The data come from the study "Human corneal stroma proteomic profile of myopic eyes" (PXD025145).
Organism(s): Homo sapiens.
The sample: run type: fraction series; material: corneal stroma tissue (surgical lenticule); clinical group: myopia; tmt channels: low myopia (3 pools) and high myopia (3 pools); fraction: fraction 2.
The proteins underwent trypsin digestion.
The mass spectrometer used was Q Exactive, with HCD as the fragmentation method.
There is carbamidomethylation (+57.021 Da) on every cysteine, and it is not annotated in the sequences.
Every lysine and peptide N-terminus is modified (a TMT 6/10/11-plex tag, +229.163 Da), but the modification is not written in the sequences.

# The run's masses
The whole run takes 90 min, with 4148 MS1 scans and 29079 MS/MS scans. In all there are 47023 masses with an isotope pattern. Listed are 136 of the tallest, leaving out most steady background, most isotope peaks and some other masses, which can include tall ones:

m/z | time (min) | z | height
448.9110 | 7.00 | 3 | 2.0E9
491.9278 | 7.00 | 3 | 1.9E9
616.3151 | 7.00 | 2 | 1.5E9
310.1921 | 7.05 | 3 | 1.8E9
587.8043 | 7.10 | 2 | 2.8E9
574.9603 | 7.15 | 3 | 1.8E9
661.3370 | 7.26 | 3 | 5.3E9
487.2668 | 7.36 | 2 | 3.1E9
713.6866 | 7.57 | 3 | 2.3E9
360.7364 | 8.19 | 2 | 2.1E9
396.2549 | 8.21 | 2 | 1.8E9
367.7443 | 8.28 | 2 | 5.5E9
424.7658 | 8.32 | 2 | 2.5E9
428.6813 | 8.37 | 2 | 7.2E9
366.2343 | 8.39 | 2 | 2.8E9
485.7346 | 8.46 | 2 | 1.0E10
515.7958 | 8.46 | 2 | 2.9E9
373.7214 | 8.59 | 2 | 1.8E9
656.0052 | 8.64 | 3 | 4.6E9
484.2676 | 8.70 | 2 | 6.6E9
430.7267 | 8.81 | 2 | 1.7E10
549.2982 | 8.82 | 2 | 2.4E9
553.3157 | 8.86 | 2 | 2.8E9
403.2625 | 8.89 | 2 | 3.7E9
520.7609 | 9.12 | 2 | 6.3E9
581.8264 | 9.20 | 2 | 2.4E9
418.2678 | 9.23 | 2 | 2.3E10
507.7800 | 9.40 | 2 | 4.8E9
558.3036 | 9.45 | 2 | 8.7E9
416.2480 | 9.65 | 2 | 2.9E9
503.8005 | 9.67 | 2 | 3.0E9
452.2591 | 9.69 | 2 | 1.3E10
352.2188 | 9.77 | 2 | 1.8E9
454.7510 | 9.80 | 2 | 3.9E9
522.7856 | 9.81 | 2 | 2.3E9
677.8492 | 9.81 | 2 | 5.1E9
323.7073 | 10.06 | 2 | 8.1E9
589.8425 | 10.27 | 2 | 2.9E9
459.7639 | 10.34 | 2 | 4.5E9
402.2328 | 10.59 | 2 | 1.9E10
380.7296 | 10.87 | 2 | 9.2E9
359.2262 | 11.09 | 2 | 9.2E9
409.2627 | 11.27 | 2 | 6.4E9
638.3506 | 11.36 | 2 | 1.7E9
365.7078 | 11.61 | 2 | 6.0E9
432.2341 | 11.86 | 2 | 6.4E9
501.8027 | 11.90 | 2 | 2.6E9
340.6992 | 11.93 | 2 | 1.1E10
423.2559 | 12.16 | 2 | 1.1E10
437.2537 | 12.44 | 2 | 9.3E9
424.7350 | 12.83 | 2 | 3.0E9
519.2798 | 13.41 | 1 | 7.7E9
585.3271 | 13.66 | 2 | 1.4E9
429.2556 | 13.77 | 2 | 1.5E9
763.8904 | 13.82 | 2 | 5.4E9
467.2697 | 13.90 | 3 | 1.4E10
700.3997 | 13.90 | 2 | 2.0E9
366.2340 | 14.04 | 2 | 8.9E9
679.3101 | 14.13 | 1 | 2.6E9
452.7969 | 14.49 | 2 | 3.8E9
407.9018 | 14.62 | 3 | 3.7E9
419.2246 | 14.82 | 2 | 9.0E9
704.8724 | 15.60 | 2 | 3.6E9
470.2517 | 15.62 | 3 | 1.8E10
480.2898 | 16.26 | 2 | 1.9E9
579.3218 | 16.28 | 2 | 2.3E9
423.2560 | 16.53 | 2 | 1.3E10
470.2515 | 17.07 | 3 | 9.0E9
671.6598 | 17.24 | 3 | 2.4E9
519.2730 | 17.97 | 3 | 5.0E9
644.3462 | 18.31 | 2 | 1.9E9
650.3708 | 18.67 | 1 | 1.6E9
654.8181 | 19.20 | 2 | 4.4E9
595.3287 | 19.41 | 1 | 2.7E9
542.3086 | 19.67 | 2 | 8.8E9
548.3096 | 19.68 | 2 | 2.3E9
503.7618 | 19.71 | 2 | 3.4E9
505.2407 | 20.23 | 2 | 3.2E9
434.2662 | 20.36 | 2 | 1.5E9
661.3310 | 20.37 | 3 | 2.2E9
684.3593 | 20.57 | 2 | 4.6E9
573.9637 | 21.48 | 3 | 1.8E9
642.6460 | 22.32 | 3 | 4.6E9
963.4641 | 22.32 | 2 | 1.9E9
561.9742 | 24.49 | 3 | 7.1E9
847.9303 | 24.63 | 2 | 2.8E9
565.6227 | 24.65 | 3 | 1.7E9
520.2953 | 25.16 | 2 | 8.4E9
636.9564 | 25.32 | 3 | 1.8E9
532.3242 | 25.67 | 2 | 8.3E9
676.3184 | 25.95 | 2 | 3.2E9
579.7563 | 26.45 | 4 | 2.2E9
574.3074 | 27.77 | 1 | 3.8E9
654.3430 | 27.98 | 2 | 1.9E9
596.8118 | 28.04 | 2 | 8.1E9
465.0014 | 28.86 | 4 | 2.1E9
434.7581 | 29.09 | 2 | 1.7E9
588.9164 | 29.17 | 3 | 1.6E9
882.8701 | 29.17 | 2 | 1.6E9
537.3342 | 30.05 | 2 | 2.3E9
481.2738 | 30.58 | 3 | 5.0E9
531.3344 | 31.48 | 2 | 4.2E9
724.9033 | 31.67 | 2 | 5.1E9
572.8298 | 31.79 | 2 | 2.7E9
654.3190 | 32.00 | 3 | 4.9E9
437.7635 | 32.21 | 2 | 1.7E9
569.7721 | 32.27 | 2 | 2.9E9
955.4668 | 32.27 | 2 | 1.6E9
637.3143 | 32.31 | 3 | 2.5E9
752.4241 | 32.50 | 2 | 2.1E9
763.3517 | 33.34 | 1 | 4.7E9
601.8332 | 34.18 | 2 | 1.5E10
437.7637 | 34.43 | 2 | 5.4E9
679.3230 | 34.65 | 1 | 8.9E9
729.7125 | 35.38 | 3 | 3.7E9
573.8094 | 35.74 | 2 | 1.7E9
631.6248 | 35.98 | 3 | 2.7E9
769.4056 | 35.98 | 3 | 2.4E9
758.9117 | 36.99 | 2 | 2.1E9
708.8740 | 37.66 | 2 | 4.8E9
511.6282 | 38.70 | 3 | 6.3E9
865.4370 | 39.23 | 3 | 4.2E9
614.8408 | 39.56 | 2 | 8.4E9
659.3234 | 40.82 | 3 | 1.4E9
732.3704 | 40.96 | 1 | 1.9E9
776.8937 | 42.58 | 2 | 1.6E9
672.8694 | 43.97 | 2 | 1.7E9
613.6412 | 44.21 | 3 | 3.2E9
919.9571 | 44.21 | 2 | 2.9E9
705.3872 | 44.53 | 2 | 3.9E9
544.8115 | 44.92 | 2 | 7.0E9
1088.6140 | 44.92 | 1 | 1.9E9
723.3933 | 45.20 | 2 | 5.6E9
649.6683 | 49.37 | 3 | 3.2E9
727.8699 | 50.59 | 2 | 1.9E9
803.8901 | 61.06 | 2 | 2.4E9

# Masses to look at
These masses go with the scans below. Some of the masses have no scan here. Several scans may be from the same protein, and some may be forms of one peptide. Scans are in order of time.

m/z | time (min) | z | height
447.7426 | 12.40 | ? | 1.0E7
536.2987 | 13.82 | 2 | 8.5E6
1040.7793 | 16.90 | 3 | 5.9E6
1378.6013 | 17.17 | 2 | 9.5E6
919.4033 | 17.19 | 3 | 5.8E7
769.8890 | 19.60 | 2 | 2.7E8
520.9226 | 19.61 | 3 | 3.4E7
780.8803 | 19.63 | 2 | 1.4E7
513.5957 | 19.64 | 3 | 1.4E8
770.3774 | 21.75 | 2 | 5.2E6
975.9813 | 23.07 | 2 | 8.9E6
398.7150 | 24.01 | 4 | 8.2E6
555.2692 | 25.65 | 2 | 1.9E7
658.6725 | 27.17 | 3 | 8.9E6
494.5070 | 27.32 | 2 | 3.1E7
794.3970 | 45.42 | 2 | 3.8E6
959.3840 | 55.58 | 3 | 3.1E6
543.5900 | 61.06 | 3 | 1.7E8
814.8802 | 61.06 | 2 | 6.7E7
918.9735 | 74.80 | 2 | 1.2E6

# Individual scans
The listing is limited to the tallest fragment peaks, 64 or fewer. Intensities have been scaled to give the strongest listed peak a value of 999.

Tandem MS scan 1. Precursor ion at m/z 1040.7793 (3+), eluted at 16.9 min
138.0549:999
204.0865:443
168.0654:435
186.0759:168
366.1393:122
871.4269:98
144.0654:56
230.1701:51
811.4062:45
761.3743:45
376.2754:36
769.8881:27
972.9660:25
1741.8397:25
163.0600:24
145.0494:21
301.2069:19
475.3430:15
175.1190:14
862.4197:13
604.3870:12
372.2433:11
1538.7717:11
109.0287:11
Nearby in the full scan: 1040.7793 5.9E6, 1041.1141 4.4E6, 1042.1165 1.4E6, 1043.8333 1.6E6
Annotation:
y1+ +K 376.28
y2+ +V 475.34
y3+ +E 604.39
b1+ +A 301.21
b2+ +A 372.24
HexNAc fragment 138.05
HexNAc fragment 144.07
HexNAc-2H2O 168.07
HexNAc-H2O 186.08
HexNAc 204.09
HexHexNAc 366.14
Y0++ 769.89
Y1++ 871.43
Y2++ 972.97
Y0+ 1538.77
Y1+ 1741.84
whole tag 230.17
Suggested sequence: AAN(+1581.56)CCEEVK
Probability: 90%
Lower-ranked matches: none close

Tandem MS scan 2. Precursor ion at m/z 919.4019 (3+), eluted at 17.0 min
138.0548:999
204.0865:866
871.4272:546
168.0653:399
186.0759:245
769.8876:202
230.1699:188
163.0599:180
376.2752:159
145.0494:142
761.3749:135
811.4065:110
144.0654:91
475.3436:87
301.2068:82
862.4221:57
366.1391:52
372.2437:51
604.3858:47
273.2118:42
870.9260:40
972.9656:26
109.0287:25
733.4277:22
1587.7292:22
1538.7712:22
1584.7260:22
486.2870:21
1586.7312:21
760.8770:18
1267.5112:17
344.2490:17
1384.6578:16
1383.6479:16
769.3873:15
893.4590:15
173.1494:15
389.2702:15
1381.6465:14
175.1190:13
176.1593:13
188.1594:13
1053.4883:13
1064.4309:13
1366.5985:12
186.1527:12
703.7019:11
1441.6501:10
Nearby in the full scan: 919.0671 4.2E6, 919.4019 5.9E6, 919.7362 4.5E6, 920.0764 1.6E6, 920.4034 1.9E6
Annotation:
y1+ +K 376.28
y2+ +V 475.34
y3+ +E 604.39
y4+ +E 733.43
y5+ +C 893.46
y6+ +C 1053.49
b1+ +A 301.21
b2+ +A 372.24
b3+ +N 486.29
b7+ 1064.43
a1+ 273.21
a2+ 344.25
HexNAc fragment 138.05
HexNAc fragment 144.07
HexNAc-2H2O 168.07
HexNAc-H2O 186.08
HexNAc 204.09
HexHexNAc 366.14
Y0++ 769.89
Y1++ 871.43
Y2++ 972.97
Y0+ 1538.77
whole tag 230.17
Suggested sequence: AAN(+1216.42)CCEEVK isolated at M+1
Probability: 90%
Lower-ranked matches: none close

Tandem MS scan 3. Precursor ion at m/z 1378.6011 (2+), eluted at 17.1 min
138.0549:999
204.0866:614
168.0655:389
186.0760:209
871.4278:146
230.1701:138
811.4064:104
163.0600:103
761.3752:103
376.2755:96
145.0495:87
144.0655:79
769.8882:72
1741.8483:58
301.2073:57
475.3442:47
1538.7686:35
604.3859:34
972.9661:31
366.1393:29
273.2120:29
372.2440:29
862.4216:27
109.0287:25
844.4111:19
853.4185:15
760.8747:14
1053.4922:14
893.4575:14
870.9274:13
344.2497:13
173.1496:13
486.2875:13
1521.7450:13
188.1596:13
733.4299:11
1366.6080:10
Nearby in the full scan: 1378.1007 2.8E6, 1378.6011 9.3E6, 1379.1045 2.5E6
Annotation:
y1+ +K 376.28
y2+ +V 475.34
y3+ +E 604.39
y4+ +E 733.43
y5+ +C 893.46
y6+ +C 1053.49
b1+ +A 301.21
b2+ +A 372.24
b3+ +N 486.29
a1+ 273.21
a2+ 344.25
HexNAc fragment 138.05
HexNAc fragment 144.07
HexNAc-2H2O 168.07
HexNAc-H2O 186.08
HexNAc 204.09
HexHexNAc 366.14
Y0++ 769.89
Y1++ 871.43
Y2++ 972.97
Y0+ 1538.77
Y1+ 1741.85
whole tag 230.17
Suggested sequence: AAN(+1216.42)CCEEVK isolated at M+1
Probability: 90%
Lower-ranked matches: none close

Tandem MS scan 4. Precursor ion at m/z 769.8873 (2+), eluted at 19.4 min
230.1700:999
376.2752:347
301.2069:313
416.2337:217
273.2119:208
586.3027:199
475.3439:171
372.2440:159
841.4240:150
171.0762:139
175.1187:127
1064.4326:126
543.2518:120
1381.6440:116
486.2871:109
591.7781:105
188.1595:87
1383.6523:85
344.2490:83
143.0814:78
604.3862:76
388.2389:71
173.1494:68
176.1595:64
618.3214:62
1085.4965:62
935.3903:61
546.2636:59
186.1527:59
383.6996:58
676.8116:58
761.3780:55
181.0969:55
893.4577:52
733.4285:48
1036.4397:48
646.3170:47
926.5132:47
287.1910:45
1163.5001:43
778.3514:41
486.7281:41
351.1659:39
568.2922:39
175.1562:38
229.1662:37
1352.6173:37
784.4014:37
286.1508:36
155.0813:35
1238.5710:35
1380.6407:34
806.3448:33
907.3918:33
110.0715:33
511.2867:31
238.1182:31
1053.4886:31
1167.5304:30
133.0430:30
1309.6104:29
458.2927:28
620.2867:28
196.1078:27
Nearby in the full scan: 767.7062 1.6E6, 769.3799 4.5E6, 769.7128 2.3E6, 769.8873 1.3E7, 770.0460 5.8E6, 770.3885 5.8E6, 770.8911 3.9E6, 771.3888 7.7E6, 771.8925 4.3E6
Annotation:
y1+ +K 376.28
y2+ +V 475.34
y3+ +E 604.39
y4+ +E 733.43
y5+ +C 893.46
y6+ +C 1053.49
y7+ +N 1167.53
y8+ +A 1238.57
b1+ +A 301.21
b2+ +A 372.24
b3+ +N 486.29
b4+ +C 646.32
b5+ +C 806.34
b6+ +E 935.39
b7+ +E 1064.43
b8+ +V 1163.50
a1+ 273.21
a2+ 344.25
a3+ 458.29
a4+ 618.32
a5+ 778.35
a6+ 907.39
a7+ 1036.44
parent-NH3++ 761.38
immonium C(cam) 133.04
whole tag 230.17
Suggested sequence: AANCCEEVK
Probability: 99%
Lower-ranked matches: none close

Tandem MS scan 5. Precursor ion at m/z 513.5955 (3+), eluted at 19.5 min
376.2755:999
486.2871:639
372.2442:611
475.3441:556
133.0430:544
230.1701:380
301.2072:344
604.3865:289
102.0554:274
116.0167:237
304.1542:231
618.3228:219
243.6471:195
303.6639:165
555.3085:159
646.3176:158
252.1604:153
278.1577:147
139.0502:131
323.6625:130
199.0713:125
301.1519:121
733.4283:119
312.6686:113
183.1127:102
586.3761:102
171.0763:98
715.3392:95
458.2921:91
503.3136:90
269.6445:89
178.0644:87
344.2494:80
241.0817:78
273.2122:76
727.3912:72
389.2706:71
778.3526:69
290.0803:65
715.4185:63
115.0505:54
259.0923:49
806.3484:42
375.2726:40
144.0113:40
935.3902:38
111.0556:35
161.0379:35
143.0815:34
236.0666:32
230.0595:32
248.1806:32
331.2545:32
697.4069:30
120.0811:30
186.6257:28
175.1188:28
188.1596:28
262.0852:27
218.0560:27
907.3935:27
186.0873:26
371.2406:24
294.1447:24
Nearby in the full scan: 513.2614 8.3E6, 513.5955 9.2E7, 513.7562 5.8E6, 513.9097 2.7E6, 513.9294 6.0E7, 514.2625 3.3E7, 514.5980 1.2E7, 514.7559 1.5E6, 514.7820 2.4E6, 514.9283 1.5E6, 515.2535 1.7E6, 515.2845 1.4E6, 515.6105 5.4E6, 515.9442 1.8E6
Same neutral mass as scan 4, in a different charge state and at about the same time. Shared peaks include that scan's b3+, b4+, b5+, b6+, y1+, y2+, y3+ and y4+.
Annotation:
y1+ +K 376.28
y2+ +V 475.34
y3+ +E 604.39
y4+ +E 733.43
b1+ +A 301.21
b2+ +A 372.24
b3+ +N 486.29
b4+ +C 646.32
b5+ +C 806.35
b6+ +E 935.39
y3-H2O+ 586.38
y4-H2O+ 715.42
a1+ 273.21
a2+ 344.25
a3+ 458.29
a4+ 618.32
a5+ 778.35
a6+ 907.39
int(AN) 186.09
int(EE-H2O) 241.08
int(EE) 259.09
int(CE-CO) 262.09
int(CE) 290.08
immonium E 102.06
immonium C(cam) 133.04
whole tag 230.17
Suggested sequence: AANCCEEVK
Probability: 99%
Lower-ranked matches: none close

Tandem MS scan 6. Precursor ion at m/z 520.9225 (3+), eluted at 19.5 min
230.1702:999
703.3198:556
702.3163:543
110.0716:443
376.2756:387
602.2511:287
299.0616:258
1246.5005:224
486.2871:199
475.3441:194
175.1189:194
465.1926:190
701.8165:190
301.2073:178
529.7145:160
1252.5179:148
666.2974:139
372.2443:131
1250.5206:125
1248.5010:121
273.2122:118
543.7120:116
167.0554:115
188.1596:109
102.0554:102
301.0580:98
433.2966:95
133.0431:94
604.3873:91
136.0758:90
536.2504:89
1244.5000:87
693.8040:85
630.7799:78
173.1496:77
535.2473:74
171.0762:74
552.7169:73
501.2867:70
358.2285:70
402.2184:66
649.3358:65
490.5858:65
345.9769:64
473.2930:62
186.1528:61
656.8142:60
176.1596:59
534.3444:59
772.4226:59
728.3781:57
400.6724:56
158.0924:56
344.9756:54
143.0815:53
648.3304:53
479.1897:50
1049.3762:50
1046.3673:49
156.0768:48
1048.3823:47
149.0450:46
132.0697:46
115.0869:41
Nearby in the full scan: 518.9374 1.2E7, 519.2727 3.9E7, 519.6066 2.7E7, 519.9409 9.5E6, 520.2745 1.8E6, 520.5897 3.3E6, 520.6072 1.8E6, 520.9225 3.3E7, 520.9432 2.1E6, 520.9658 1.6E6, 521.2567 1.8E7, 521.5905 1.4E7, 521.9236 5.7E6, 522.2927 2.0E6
Against scan 5, the neutral mass is about 21.98 Da heavier. Recurring here: that scan's b1+, b2+, b3+, y1+, y2+ and y3+.
Annotation:
y1+ +K 376.28
y2+ +V 475.34
y3+ +E 604.39
y8++ 630.78
b1+ +A 301.21
b2+ +A 372.24
b3+ +N 486.29
a1+ 273.21
immonium E 102.06
immonium C(cam) 133.04
whole tag 230.17
Suggested sequence: AANCCEEVK with a sodium ion in place of a proton (+21.982 Da) (unlocalised)
Probability: 90%
Lower-ranked matches: none close

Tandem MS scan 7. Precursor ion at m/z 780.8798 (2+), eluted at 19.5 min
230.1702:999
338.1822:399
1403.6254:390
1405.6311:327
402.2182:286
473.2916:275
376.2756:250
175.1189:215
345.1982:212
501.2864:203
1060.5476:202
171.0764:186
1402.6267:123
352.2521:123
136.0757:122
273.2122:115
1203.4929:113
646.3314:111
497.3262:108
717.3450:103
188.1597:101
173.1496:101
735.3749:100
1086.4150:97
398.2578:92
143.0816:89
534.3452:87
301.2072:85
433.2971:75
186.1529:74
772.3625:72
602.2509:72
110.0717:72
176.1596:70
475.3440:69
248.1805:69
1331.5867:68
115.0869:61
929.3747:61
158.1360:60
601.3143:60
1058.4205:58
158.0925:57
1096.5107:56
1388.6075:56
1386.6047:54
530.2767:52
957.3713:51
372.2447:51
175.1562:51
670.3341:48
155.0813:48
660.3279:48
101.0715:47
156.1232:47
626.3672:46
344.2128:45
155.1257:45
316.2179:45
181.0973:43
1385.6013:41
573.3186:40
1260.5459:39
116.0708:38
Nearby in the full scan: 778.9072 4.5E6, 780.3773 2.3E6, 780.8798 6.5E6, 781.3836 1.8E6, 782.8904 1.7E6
Annotation:
y1+ +K 376.28
y2+ +V 475.34
y8+ 1260.55
b1+ +A 301.21
b2+ +A 372.24
b6+ 957.37
b7+ +E 1086.42
a1+ 273.21
a6+ 929.37
a7+ 1058.42
parent-NH3++ 772.36
whole tag 230.17
Suggested sequence: AANCCEEVK, carrying a sodium ion in place of a proton (+21.982 Da) at an undetermined site
Probability: 40%
Lower-ranked matches: something else, probability 60%

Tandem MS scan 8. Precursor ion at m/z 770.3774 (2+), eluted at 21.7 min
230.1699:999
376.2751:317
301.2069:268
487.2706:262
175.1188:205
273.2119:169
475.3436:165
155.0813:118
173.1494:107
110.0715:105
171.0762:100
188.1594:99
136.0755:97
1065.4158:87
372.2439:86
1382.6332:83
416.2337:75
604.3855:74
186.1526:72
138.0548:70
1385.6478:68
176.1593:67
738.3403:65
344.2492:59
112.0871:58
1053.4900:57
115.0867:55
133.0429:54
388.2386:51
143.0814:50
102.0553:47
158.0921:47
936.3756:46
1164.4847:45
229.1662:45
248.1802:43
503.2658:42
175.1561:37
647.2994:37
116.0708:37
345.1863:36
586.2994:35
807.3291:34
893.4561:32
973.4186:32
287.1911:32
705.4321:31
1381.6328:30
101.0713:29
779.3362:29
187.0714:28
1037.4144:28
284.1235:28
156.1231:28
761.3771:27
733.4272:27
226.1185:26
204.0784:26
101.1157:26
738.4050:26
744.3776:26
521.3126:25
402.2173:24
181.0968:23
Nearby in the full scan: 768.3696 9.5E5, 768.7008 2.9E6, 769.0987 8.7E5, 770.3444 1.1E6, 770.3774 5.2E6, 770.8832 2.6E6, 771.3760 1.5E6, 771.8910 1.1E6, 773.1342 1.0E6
Relative to scan 5, this peptide measures about 0.98 Da heavier. The peaks in common include that scan's b1+, b2+, y1+, y2+, y3+ and y4+. Moved by the same mass: that scan's b3+ to 487.27, b4+ to 647.30, b5+ to 807.33, b6+ to 936.38.
Annotation:
y1+ +K 376.28
y2+ +V 475.34
y3+ +E 604.39
y4+ +E 733.43
y5+ +C 893.46
y6+ +C 1053.49
b1+ +A 301.21
b2+ +A 372.24
b3+ +N(+0.98) 487.27
b4+ +C 647.30
b5+ +C 807.33
b6+ +E 936.38
b7+ +E 1065.42
b8+ +V 1164.48
a1+ 273.21
a2+ 344.25
a5+ 779.34
a7+ 1037.41
parent-H2O++ 761.38
immonium E 102.06
immonium C(cam) 133.04
whole tag 230.17
Suggested sequence: AAN(+0.98)CCEEVK
Probability: 99%
Lower-ranked matches: none close

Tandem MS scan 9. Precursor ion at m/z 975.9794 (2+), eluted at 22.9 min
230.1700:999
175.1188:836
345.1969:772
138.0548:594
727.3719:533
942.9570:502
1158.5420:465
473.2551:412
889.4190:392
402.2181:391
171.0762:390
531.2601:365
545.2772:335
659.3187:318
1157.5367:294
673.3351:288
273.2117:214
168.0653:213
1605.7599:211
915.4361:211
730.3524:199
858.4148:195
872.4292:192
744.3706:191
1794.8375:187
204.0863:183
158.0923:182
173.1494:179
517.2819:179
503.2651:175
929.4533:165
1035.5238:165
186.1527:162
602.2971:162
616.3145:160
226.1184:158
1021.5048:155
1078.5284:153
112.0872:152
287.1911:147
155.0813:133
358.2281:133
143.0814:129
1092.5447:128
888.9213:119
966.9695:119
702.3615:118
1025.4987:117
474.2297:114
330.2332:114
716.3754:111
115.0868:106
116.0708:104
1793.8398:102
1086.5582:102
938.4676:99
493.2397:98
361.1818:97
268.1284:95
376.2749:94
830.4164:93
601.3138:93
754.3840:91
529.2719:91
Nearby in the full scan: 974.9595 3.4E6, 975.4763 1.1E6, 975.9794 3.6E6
Annotation: no assignments
Suggested sequence: unidentified

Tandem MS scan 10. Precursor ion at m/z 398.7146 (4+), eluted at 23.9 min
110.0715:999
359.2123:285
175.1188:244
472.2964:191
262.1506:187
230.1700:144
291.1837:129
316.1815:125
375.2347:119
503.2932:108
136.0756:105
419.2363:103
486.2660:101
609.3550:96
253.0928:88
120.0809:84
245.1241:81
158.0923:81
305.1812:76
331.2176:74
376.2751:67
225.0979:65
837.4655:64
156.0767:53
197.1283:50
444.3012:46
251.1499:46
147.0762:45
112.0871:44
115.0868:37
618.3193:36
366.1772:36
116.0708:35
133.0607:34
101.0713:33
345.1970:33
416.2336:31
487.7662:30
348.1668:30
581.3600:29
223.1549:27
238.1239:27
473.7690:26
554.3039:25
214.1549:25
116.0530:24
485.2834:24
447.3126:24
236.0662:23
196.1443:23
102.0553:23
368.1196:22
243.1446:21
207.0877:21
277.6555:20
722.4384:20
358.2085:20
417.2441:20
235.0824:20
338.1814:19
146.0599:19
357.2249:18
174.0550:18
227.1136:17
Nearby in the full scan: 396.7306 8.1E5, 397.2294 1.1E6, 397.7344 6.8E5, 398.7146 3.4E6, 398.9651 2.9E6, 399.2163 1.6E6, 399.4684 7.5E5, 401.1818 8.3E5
Annotation:
y1+ +R 175.12
y2+ +S 262.15
y3+ +I 375.23
y4+ +Q 503.29
y5+ +N(+0.98) 618.32
b1+ +E 359.21
b2+ +L 472.30
b3+ +H 609.36
b3++ 305.18
b4+ +L 722.44
b5+ +D 837.47
b5++ 419.24
b6++ +H 487.77
y1-NH3+ 158.09
y2-NH3+ 245.12
y3-H2O+ 357.22
y3-NH3+ 358.21
y4-H2O+ 485.28
y4-NH3+ 486.27
y4-H2O++ 243.14
a1+ 331.22
a2+ 444.30
a3+ 581.36
int(LH-CO) 223.15
int(DH-CO) 225.10
int(LH) 251.15
int(DH) 253.09
int(HLD) 366.18
int(DHN(+0.98)) 368.12
immonium Q 101.07
immonium E 102.06
immonium H 110.07
immonium R-NH3 112.09
whole tag 230.17
Suggested sequence: ELHLDHN(+0.98)QISR
Probability: 99%
Lower-ranked matches: none close

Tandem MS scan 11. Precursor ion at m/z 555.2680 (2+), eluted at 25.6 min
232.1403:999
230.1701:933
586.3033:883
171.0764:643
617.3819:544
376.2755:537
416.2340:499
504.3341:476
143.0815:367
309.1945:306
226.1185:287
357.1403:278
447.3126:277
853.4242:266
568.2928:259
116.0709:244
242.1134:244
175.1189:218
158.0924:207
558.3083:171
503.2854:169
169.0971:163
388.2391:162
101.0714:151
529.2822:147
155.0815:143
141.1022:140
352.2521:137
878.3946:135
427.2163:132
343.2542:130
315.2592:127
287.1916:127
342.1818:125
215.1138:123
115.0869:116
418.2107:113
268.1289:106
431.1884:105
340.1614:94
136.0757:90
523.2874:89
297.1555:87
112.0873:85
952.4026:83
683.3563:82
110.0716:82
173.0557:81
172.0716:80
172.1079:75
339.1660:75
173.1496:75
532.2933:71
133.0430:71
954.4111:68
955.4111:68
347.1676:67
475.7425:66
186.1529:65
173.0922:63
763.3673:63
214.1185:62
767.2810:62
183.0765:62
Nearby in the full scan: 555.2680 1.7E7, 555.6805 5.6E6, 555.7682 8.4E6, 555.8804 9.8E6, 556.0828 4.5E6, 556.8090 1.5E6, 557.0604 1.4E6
Annotation:
y1+ +R 175.12
y2+ +G 232.14
y3+ +D 347.17
y6+ +CME 767.28
b1+ +I 343.25
b2+ +C 503.29
b4+ +ME 763.37
b5+ +D 878.39
y1-NH3+ 158.09
y2-NH3+ 215.11
a1+ 315.26
immonium R-NH3 112.09
immonium C(cam) 133.04
whole tag 230.17
Suggested sequence: ICMEDGR
Probability: 98%
Lower-ranked matches: none close

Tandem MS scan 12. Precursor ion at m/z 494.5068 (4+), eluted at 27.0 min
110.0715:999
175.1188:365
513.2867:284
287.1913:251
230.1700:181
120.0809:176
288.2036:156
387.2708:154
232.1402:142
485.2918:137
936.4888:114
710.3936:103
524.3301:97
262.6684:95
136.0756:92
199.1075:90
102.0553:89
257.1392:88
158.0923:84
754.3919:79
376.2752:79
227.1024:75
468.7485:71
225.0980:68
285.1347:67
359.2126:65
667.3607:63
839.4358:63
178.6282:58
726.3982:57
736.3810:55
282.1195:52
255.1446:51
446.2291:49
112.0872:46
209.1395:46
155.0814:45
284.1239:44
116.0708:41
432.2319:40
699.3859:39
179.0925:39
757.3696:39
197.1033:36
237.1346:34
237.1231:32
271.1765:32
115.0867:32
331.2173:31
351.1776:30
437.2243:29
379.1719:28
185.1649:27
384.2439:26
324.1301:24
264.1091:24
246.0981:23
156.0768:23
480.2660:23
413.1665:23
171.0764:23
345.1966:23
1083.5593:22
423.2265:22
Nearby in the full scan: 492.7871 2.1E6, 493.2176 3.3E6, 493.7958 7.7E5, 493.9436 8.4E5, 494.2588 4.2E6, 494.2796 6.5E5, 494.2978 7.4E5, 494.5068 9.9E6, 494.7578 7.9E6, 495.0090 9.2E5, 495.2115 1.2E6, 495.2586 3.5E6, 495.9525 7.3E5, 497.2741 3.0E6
Annotation:
y1+ +R 175.12
y2+ +I 288.20
y3+ +V 387.27
y4+ +H 524.33
y4++ 262.67
y6+ +GE 710.39
y7+ +E 839.44
y8+ +P 936.49
y8++ 468.75
y9+ +F 1083.56
b1+ +G 287.19
b2+ +P 384.24
b3+ +E 513.29
b5+ +PG 667.36
b6+ +S 754.39
b7++ +H 446.23
y1-NH3+ 158.09
y2-NH3+ 271.18
b6-H2O+ 736.38
b7-H2O++ 437.22
a3+ 485.29
a6+ 726.40
int(PG) 155.08
int(SH-CO) 197.10
int(PE-CO) 199.11
int(HV-CO) 209.14
int(SH) 225.10
int(PE) 227.10
int(HV) 237.13
int(HF-CO) 257.14
int(GSH-H2O) 264.11
int(GSH) 282.12
int(EPG) 284.12
int(HF) 285.13
int(GEH) 324.13
int(PGSH) 379.17
int(PEGE) 413.17
immonium E 102.06
immonium H 110.07
immonium R-NH3 112.09
immonium F 120.08
whole tag 230.17
Suggested sequence: GPEPGSHFPEGEHVIR isolated at M+1
Probability: 99%
Lower-ranked matches: none close

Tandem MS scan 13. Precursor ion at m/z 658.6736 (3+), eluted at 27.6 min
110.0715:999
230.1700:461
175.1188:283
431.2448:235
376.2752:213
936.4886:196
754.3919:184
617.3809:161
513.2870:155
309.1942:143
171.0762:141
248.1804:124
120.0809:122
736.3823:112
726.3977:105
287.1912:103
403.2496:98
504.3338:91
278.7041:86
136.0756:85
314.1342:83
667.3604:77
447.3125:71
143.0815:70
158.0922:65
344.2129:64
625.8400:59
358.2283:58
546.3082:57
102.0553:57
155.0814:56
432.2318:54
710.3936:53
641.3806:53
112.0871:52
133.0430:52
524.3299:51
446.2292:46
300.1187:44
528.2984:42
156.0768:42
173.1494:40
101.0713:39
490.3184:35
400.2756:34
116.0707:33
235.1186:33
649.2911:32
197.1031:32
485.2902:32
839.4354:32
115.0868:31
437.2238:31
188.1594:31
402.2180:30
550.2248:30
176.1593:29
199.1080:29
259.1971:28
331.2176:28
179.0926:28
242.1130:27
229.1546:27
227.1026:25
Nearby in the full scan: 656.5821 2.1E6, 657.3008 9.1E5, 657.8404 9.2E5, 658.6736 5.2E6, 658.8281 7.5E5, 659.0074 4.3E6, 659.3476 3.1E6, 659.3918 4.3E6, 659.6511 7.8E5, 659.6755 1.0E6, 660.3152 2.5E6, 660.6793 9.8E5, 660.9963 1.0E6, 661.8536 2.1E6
Annotation:
y1+ +R 175.12
y4+ +HVI 524.33
y6+ +GE 710.39
y7+ +E 839.44
y8+ +P 936.49
b1+ +G 287.19
b3+ +PE 513.29
b5+ +PG 667.36
b6+ +S 754.39
b7++ +H 446.23
y1-NH3+ 158.09
b6-H2O+ 736.38
b7-H2O++ 437.22
a1+ 259.20
a3+ 485.29
a6+ 726.40
int(PG) 155.08
int(PE-CO) 199.11
int(PE) 227.10
int(PGS) 242.11
int(PEGEH) 550.22
int(PEGEHV) 649.29
immonium E 102.06
immonium H 110.07
immonium R-NH3 112.09
immonium F 120.08
whole tag 230.17
Suggested sequence: GPEPGSHFPEGEHVIR
Probability: 99%
Lower-ranked matches: none close

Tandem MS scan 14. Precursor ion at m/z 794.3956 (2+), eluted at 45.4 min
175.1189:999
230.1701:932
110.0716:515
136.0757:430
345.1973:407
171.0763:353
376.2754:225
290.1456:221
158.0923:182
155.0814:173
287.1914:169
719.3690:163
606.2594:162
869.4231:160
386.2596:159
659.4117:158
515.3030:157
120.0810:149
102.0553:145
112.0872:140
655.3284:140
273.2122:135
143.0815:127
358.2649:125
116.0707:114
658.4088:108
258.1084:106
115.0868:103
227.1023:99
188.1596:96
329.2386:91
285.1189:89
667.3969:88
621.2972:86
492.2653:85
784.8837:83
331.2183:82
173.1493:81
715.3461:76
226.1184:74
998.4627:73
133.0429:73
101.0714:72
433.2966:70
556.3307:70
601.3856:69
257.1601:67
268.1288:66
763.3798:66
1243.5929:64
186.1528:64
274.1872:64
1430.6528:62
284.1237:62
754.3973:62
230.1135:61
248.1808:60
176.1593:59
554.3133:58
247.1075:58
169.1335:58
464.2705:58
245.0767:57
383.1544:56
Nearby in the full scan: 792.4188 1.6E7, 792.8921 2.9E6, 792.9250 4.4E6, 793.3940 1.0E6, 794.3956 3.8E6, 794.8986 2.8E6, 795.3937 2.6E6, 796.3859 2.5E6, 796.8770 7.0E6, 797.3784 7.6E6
Annotation:
y1+ +R 175.12
y2+ +V 274.19
y6+ 719.37
y10+ 1243.59
b1+ +D 345.20
b2+ +F 492.27
b3+ +Y 655.33
b4+ +V 754.40
b5+ +D 869.42
b6+ +E 998.46
y1-NH3+ 158.09
y2-NH3+ 257.16
a2+ 464.27
immonium E 102.06
immonium R-NH3 112.09
immonium F 120.08
immonium Y 136.08
whole tag 230.17
Suggested sequence: DFYVDENTTVR
Probability: 99%
Lower-ranked matches: none close

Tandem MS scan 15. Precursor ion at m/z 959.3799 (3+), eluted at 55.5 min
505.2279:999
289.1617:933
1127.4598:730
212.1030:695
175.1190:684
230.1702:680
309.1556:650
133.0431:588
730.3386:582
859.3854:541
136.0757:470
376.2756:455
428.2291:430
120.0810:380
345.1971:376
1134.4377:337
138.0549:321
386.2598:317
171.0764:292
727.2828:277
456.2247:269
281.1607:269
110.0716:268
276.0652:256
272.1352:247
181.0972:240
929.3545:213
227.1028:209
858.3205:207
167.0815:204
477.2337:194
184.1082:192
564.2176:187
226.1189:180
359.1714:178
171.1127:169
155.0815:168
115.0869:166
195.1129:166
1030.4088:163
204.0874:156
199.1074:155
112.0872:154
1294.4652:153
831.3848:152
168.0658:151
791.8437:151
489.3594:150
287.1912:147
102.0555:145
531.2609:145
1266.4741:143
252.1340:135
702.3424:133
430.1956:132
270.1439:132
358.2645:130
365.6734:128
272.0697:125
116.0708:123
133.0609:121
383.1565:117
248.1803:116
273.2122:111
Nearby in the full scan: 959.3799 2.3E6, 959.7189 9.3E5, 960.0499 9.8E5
Annotation:
y1+ +R 175.12
y2+ +N 289.16
y4+ +CD 564.22
y5+ +Y 727.28
y6+ +M 858.32
y7+ +A 929.35
y8+ +T 1030.41
y9+ +P 1127.46
y13++ 791.84
y20++ 1266.47
b1+ +D 345.20
b2+ +C 505.23
b4+ +PQ 730.34
b5+ +E 859.39
b7+ +CD 1134.44
b8+ +C 1294.47
y2-NH3+ 272.14
a2+ 477.23
a4+ 702.34
a5+ 831.38
int(PT-CO) 171.11
int(PT-H2O) 181.10
int(PN-CO) 184.11
int(PP) 195.11
int(PT) 199.11
int(PN) 212.10
int(PQ) 226.12
int(PTA-H2O) 252.13
int(PTA) 270.14
int(CD) 276.07
int(PPN) 309.16
int(PNF) 359.17
int(PPNF) 456.22
immonium E 102.06
immonium R-NH3 112.09
immonium F 120.08
immonium C(cam) 133.04
immonium Y 136.08
whole tag 230.17
Suggested sequence: DCPQECDCPPNFPTAMYCDNR
Probability: 90%
Lower-ranked matches: none close

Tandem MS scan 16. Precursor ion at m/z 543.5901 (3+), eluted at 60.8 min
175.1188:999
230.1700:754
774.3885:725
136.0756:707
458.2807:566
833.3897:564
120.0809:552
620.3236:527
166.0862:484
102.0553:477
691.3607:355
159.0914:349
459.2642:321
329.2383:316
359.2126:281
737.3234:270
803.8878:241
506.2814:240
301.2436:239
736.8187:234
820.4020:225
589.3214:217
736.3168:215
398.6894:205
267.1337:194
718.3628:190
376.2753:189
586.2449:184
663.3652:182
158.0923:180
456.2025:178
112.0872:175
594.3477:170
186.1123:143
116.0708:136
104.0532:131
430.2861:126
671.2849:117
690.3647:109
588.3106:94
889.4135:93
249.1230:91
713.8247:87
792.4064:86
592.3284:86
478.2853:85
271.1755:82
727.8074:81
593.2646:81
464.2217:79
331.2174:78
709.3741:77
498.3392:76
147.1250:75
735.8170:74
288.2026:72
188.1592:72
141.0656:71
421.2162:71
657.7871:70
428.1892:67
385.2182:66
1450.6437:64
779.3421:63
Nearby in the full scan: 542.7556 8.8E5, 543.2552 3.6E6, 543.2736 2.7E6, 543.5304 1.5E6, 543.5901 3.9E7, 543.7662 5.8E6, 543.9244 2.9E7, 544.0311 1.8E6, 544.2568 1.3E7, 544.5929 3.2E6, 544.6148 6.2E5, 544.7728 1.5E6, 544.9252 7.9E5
Annotation:
y1+ +R 175.12
y2+ +L 288.20
y4+ +GN 459.26
y6++ +WE(+21.98) 398.69
y7++ +D 456.20
y9++ +ME 586.24
b1+ +V 329.24
b2+ +E 458.28
b3+ +M 589.32
b4+ +E 718.36
b5+ +D 833.39
y1-NH3+ 158.09
y2-NH3+ 271.18
y3-NH3+ 385.22
y5-NH3+ 593.26
y6-NH3+ 779.34
a1+ 301.24
a2+ 430.29
a4+ 690.36
immonium E 102.06
immonium M 104.05
immonium R-NH3 112.09
immonium W 159.09
whole tag 230.17
Suggested sequence: VEMEDWEGNLR and a sodium ion in place of a proton (+21.982 Da), position not fixed by the fragments
Probability: 90%
Lower-ranked matches: none close

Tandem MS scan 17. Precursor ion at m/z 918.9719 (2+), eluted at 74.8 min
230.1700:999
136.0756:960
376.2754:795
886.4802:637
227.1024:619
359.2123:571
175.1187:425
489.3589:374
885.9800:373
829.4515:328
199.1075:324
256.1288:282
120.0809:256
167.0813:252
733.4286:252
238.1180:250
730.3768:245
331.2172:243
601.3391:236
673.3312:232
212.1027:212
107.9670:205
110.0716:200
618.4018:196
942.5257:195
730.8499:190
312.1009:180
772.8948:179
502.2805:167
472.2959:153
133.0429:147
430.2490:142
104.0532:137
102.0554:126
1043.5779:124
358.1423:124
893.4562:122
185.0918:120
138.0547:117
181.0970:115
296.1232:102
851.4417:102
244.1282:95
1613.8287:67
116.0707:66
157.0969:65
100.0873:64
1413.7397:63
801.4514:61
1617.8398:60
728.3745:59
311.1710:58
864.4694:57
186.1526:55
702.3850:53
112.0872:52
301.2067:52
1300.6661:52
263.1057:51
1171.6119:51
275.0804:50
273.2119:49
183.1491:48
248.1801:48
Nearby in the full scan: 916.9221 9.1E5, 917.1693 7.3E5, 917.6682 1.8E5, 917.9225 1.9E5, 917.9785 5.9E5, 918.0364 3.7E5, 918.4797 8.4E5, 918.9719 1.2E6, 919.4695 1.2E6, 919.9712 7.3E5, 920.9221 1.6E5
Annotation:
y1+ +R 175.12
b1+ +E 359.21
b2+ +I 472.30
b3+ +E 601.34
b4+ +E 730.38
b5+ +V 829.45
b6+ +L 942.53
b7+ +T 1043.58
y4-CH4SO+ 502.28
y6-CH4SO+ 728.37
y11-H2O++ 673.33
a1+ 331.22
a4+ 702.39
a5+ 801.45
parent-CH4SO++ 885.98
immonium E 102.06
immonium M 104.05
immonium R-NH3 112.09
whole tag 230.17
parent-CH4SO++ 13C 886.48
Suggested sequence: EIEEVLTPEM(+15.99)LMR isolated at M+2
Probability: 40%
Lower-ranked matches: EIEEVLTPEMLM(+15.99)R isolated at M+2, probability 40%; EIEEVLTP(+15.99)EMLMR isolated at M+2, probability 10%
Same sequence; the site is what is uncertain.

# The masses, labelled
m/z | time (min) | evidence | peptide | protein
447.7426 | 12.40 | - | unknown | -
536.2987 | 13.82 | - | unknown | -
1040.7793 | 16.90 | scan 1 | AAN(+1581.56)CCEEVK | ANGPTL7
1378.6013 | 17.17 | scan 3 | AAN(+1216.42)CCEEVK isolated at M+1 | ANGPTL7
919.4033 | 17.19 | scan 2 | AAN(+1216.42)CCEEVK isolated at M+1 | ANGPTL7
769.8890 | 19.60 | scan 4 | AANCCEEVK | ANGPTL7
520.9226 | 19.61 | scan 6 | AANCCEEVK with a sodium ion in place of a proton (+21.982 Da); the site is not settled | ANGPTL7
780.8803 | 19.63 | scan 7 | AANCCEEVK with a sodium ion in place of a proton (+21.982 Da); the site is not settled (only a guess) | ANGPTL7, if the peptide is right
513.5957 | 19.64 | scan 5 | AANCCEEVK | ANGPTL7
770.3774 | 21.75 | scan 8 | AAN(+0.98)CCEEVK | ANGPTL7
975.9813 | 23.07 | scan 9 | unknown | -
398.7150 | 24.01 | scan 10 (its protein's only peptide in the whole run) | ELHLDHN(+0.98)QISR | FMOD (rests on one peptide)
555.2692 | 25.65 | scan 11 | ICMEDGR | SRPX2
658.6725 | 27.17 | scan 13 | GPEPGSHFPEGEHVIR | SRPX2
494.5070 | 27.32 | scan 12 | GPEPGSHFPEGEHVIR isolated at M+1 | SRPX2
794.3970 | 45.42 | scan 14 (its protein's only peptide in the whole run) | DFYVDENTTVR | SERPINA4 (rests on one peptide)
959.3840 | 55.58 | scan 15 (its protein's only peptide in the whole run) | DCPQECDCPPNFPTAMYCDNR | FMOD (rests on one peptide)
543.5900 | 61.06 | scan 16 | VEMEDWEGNLR with a sodium ion in place of a proton (+21.982 Da) (unlocalised) | ANGPTL7
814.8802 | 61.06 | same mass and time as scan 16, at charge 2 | VEMEDWEGNLR, carrying a sodium ion in place of a proton (+21.982 Da) at an undetermined site | ANGPTL7
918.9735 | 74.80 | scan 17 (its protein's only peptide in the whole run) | EIEEVLTPEM(+15.99)LMR isolated at M+2 (site uncertain) | SERPINA4 (rests on one peptide)

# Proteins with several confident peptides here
- Scans 1, 2, 3, 4, 5, 6, 8 and 16: 2 peptides of Angiopoietin-related protein 7 (ANGPTL7, O43827). These scans cover residues 42-50 and 221-231 of its 346 residues. Scan 7 may belong here too.
- Scans 10 and 15: 2 peptides of Fibromodulin (FMOD, Q06828). These scans cover residues 75-95 and 180-190 of its 376 residues.
- Scans 11, 12 and 13: 2 peptides of Sushi repeat-containing protein SRPX2 (SRPX2, O60687). These scans cover residues 162-168 and 225-240 of its 465 residues.
- Scans 14 and 17: 2 peptides of Kallistatin (SERPINA4, P29622). These scans cover residues 232-242 and 288-300 of its 427 residues.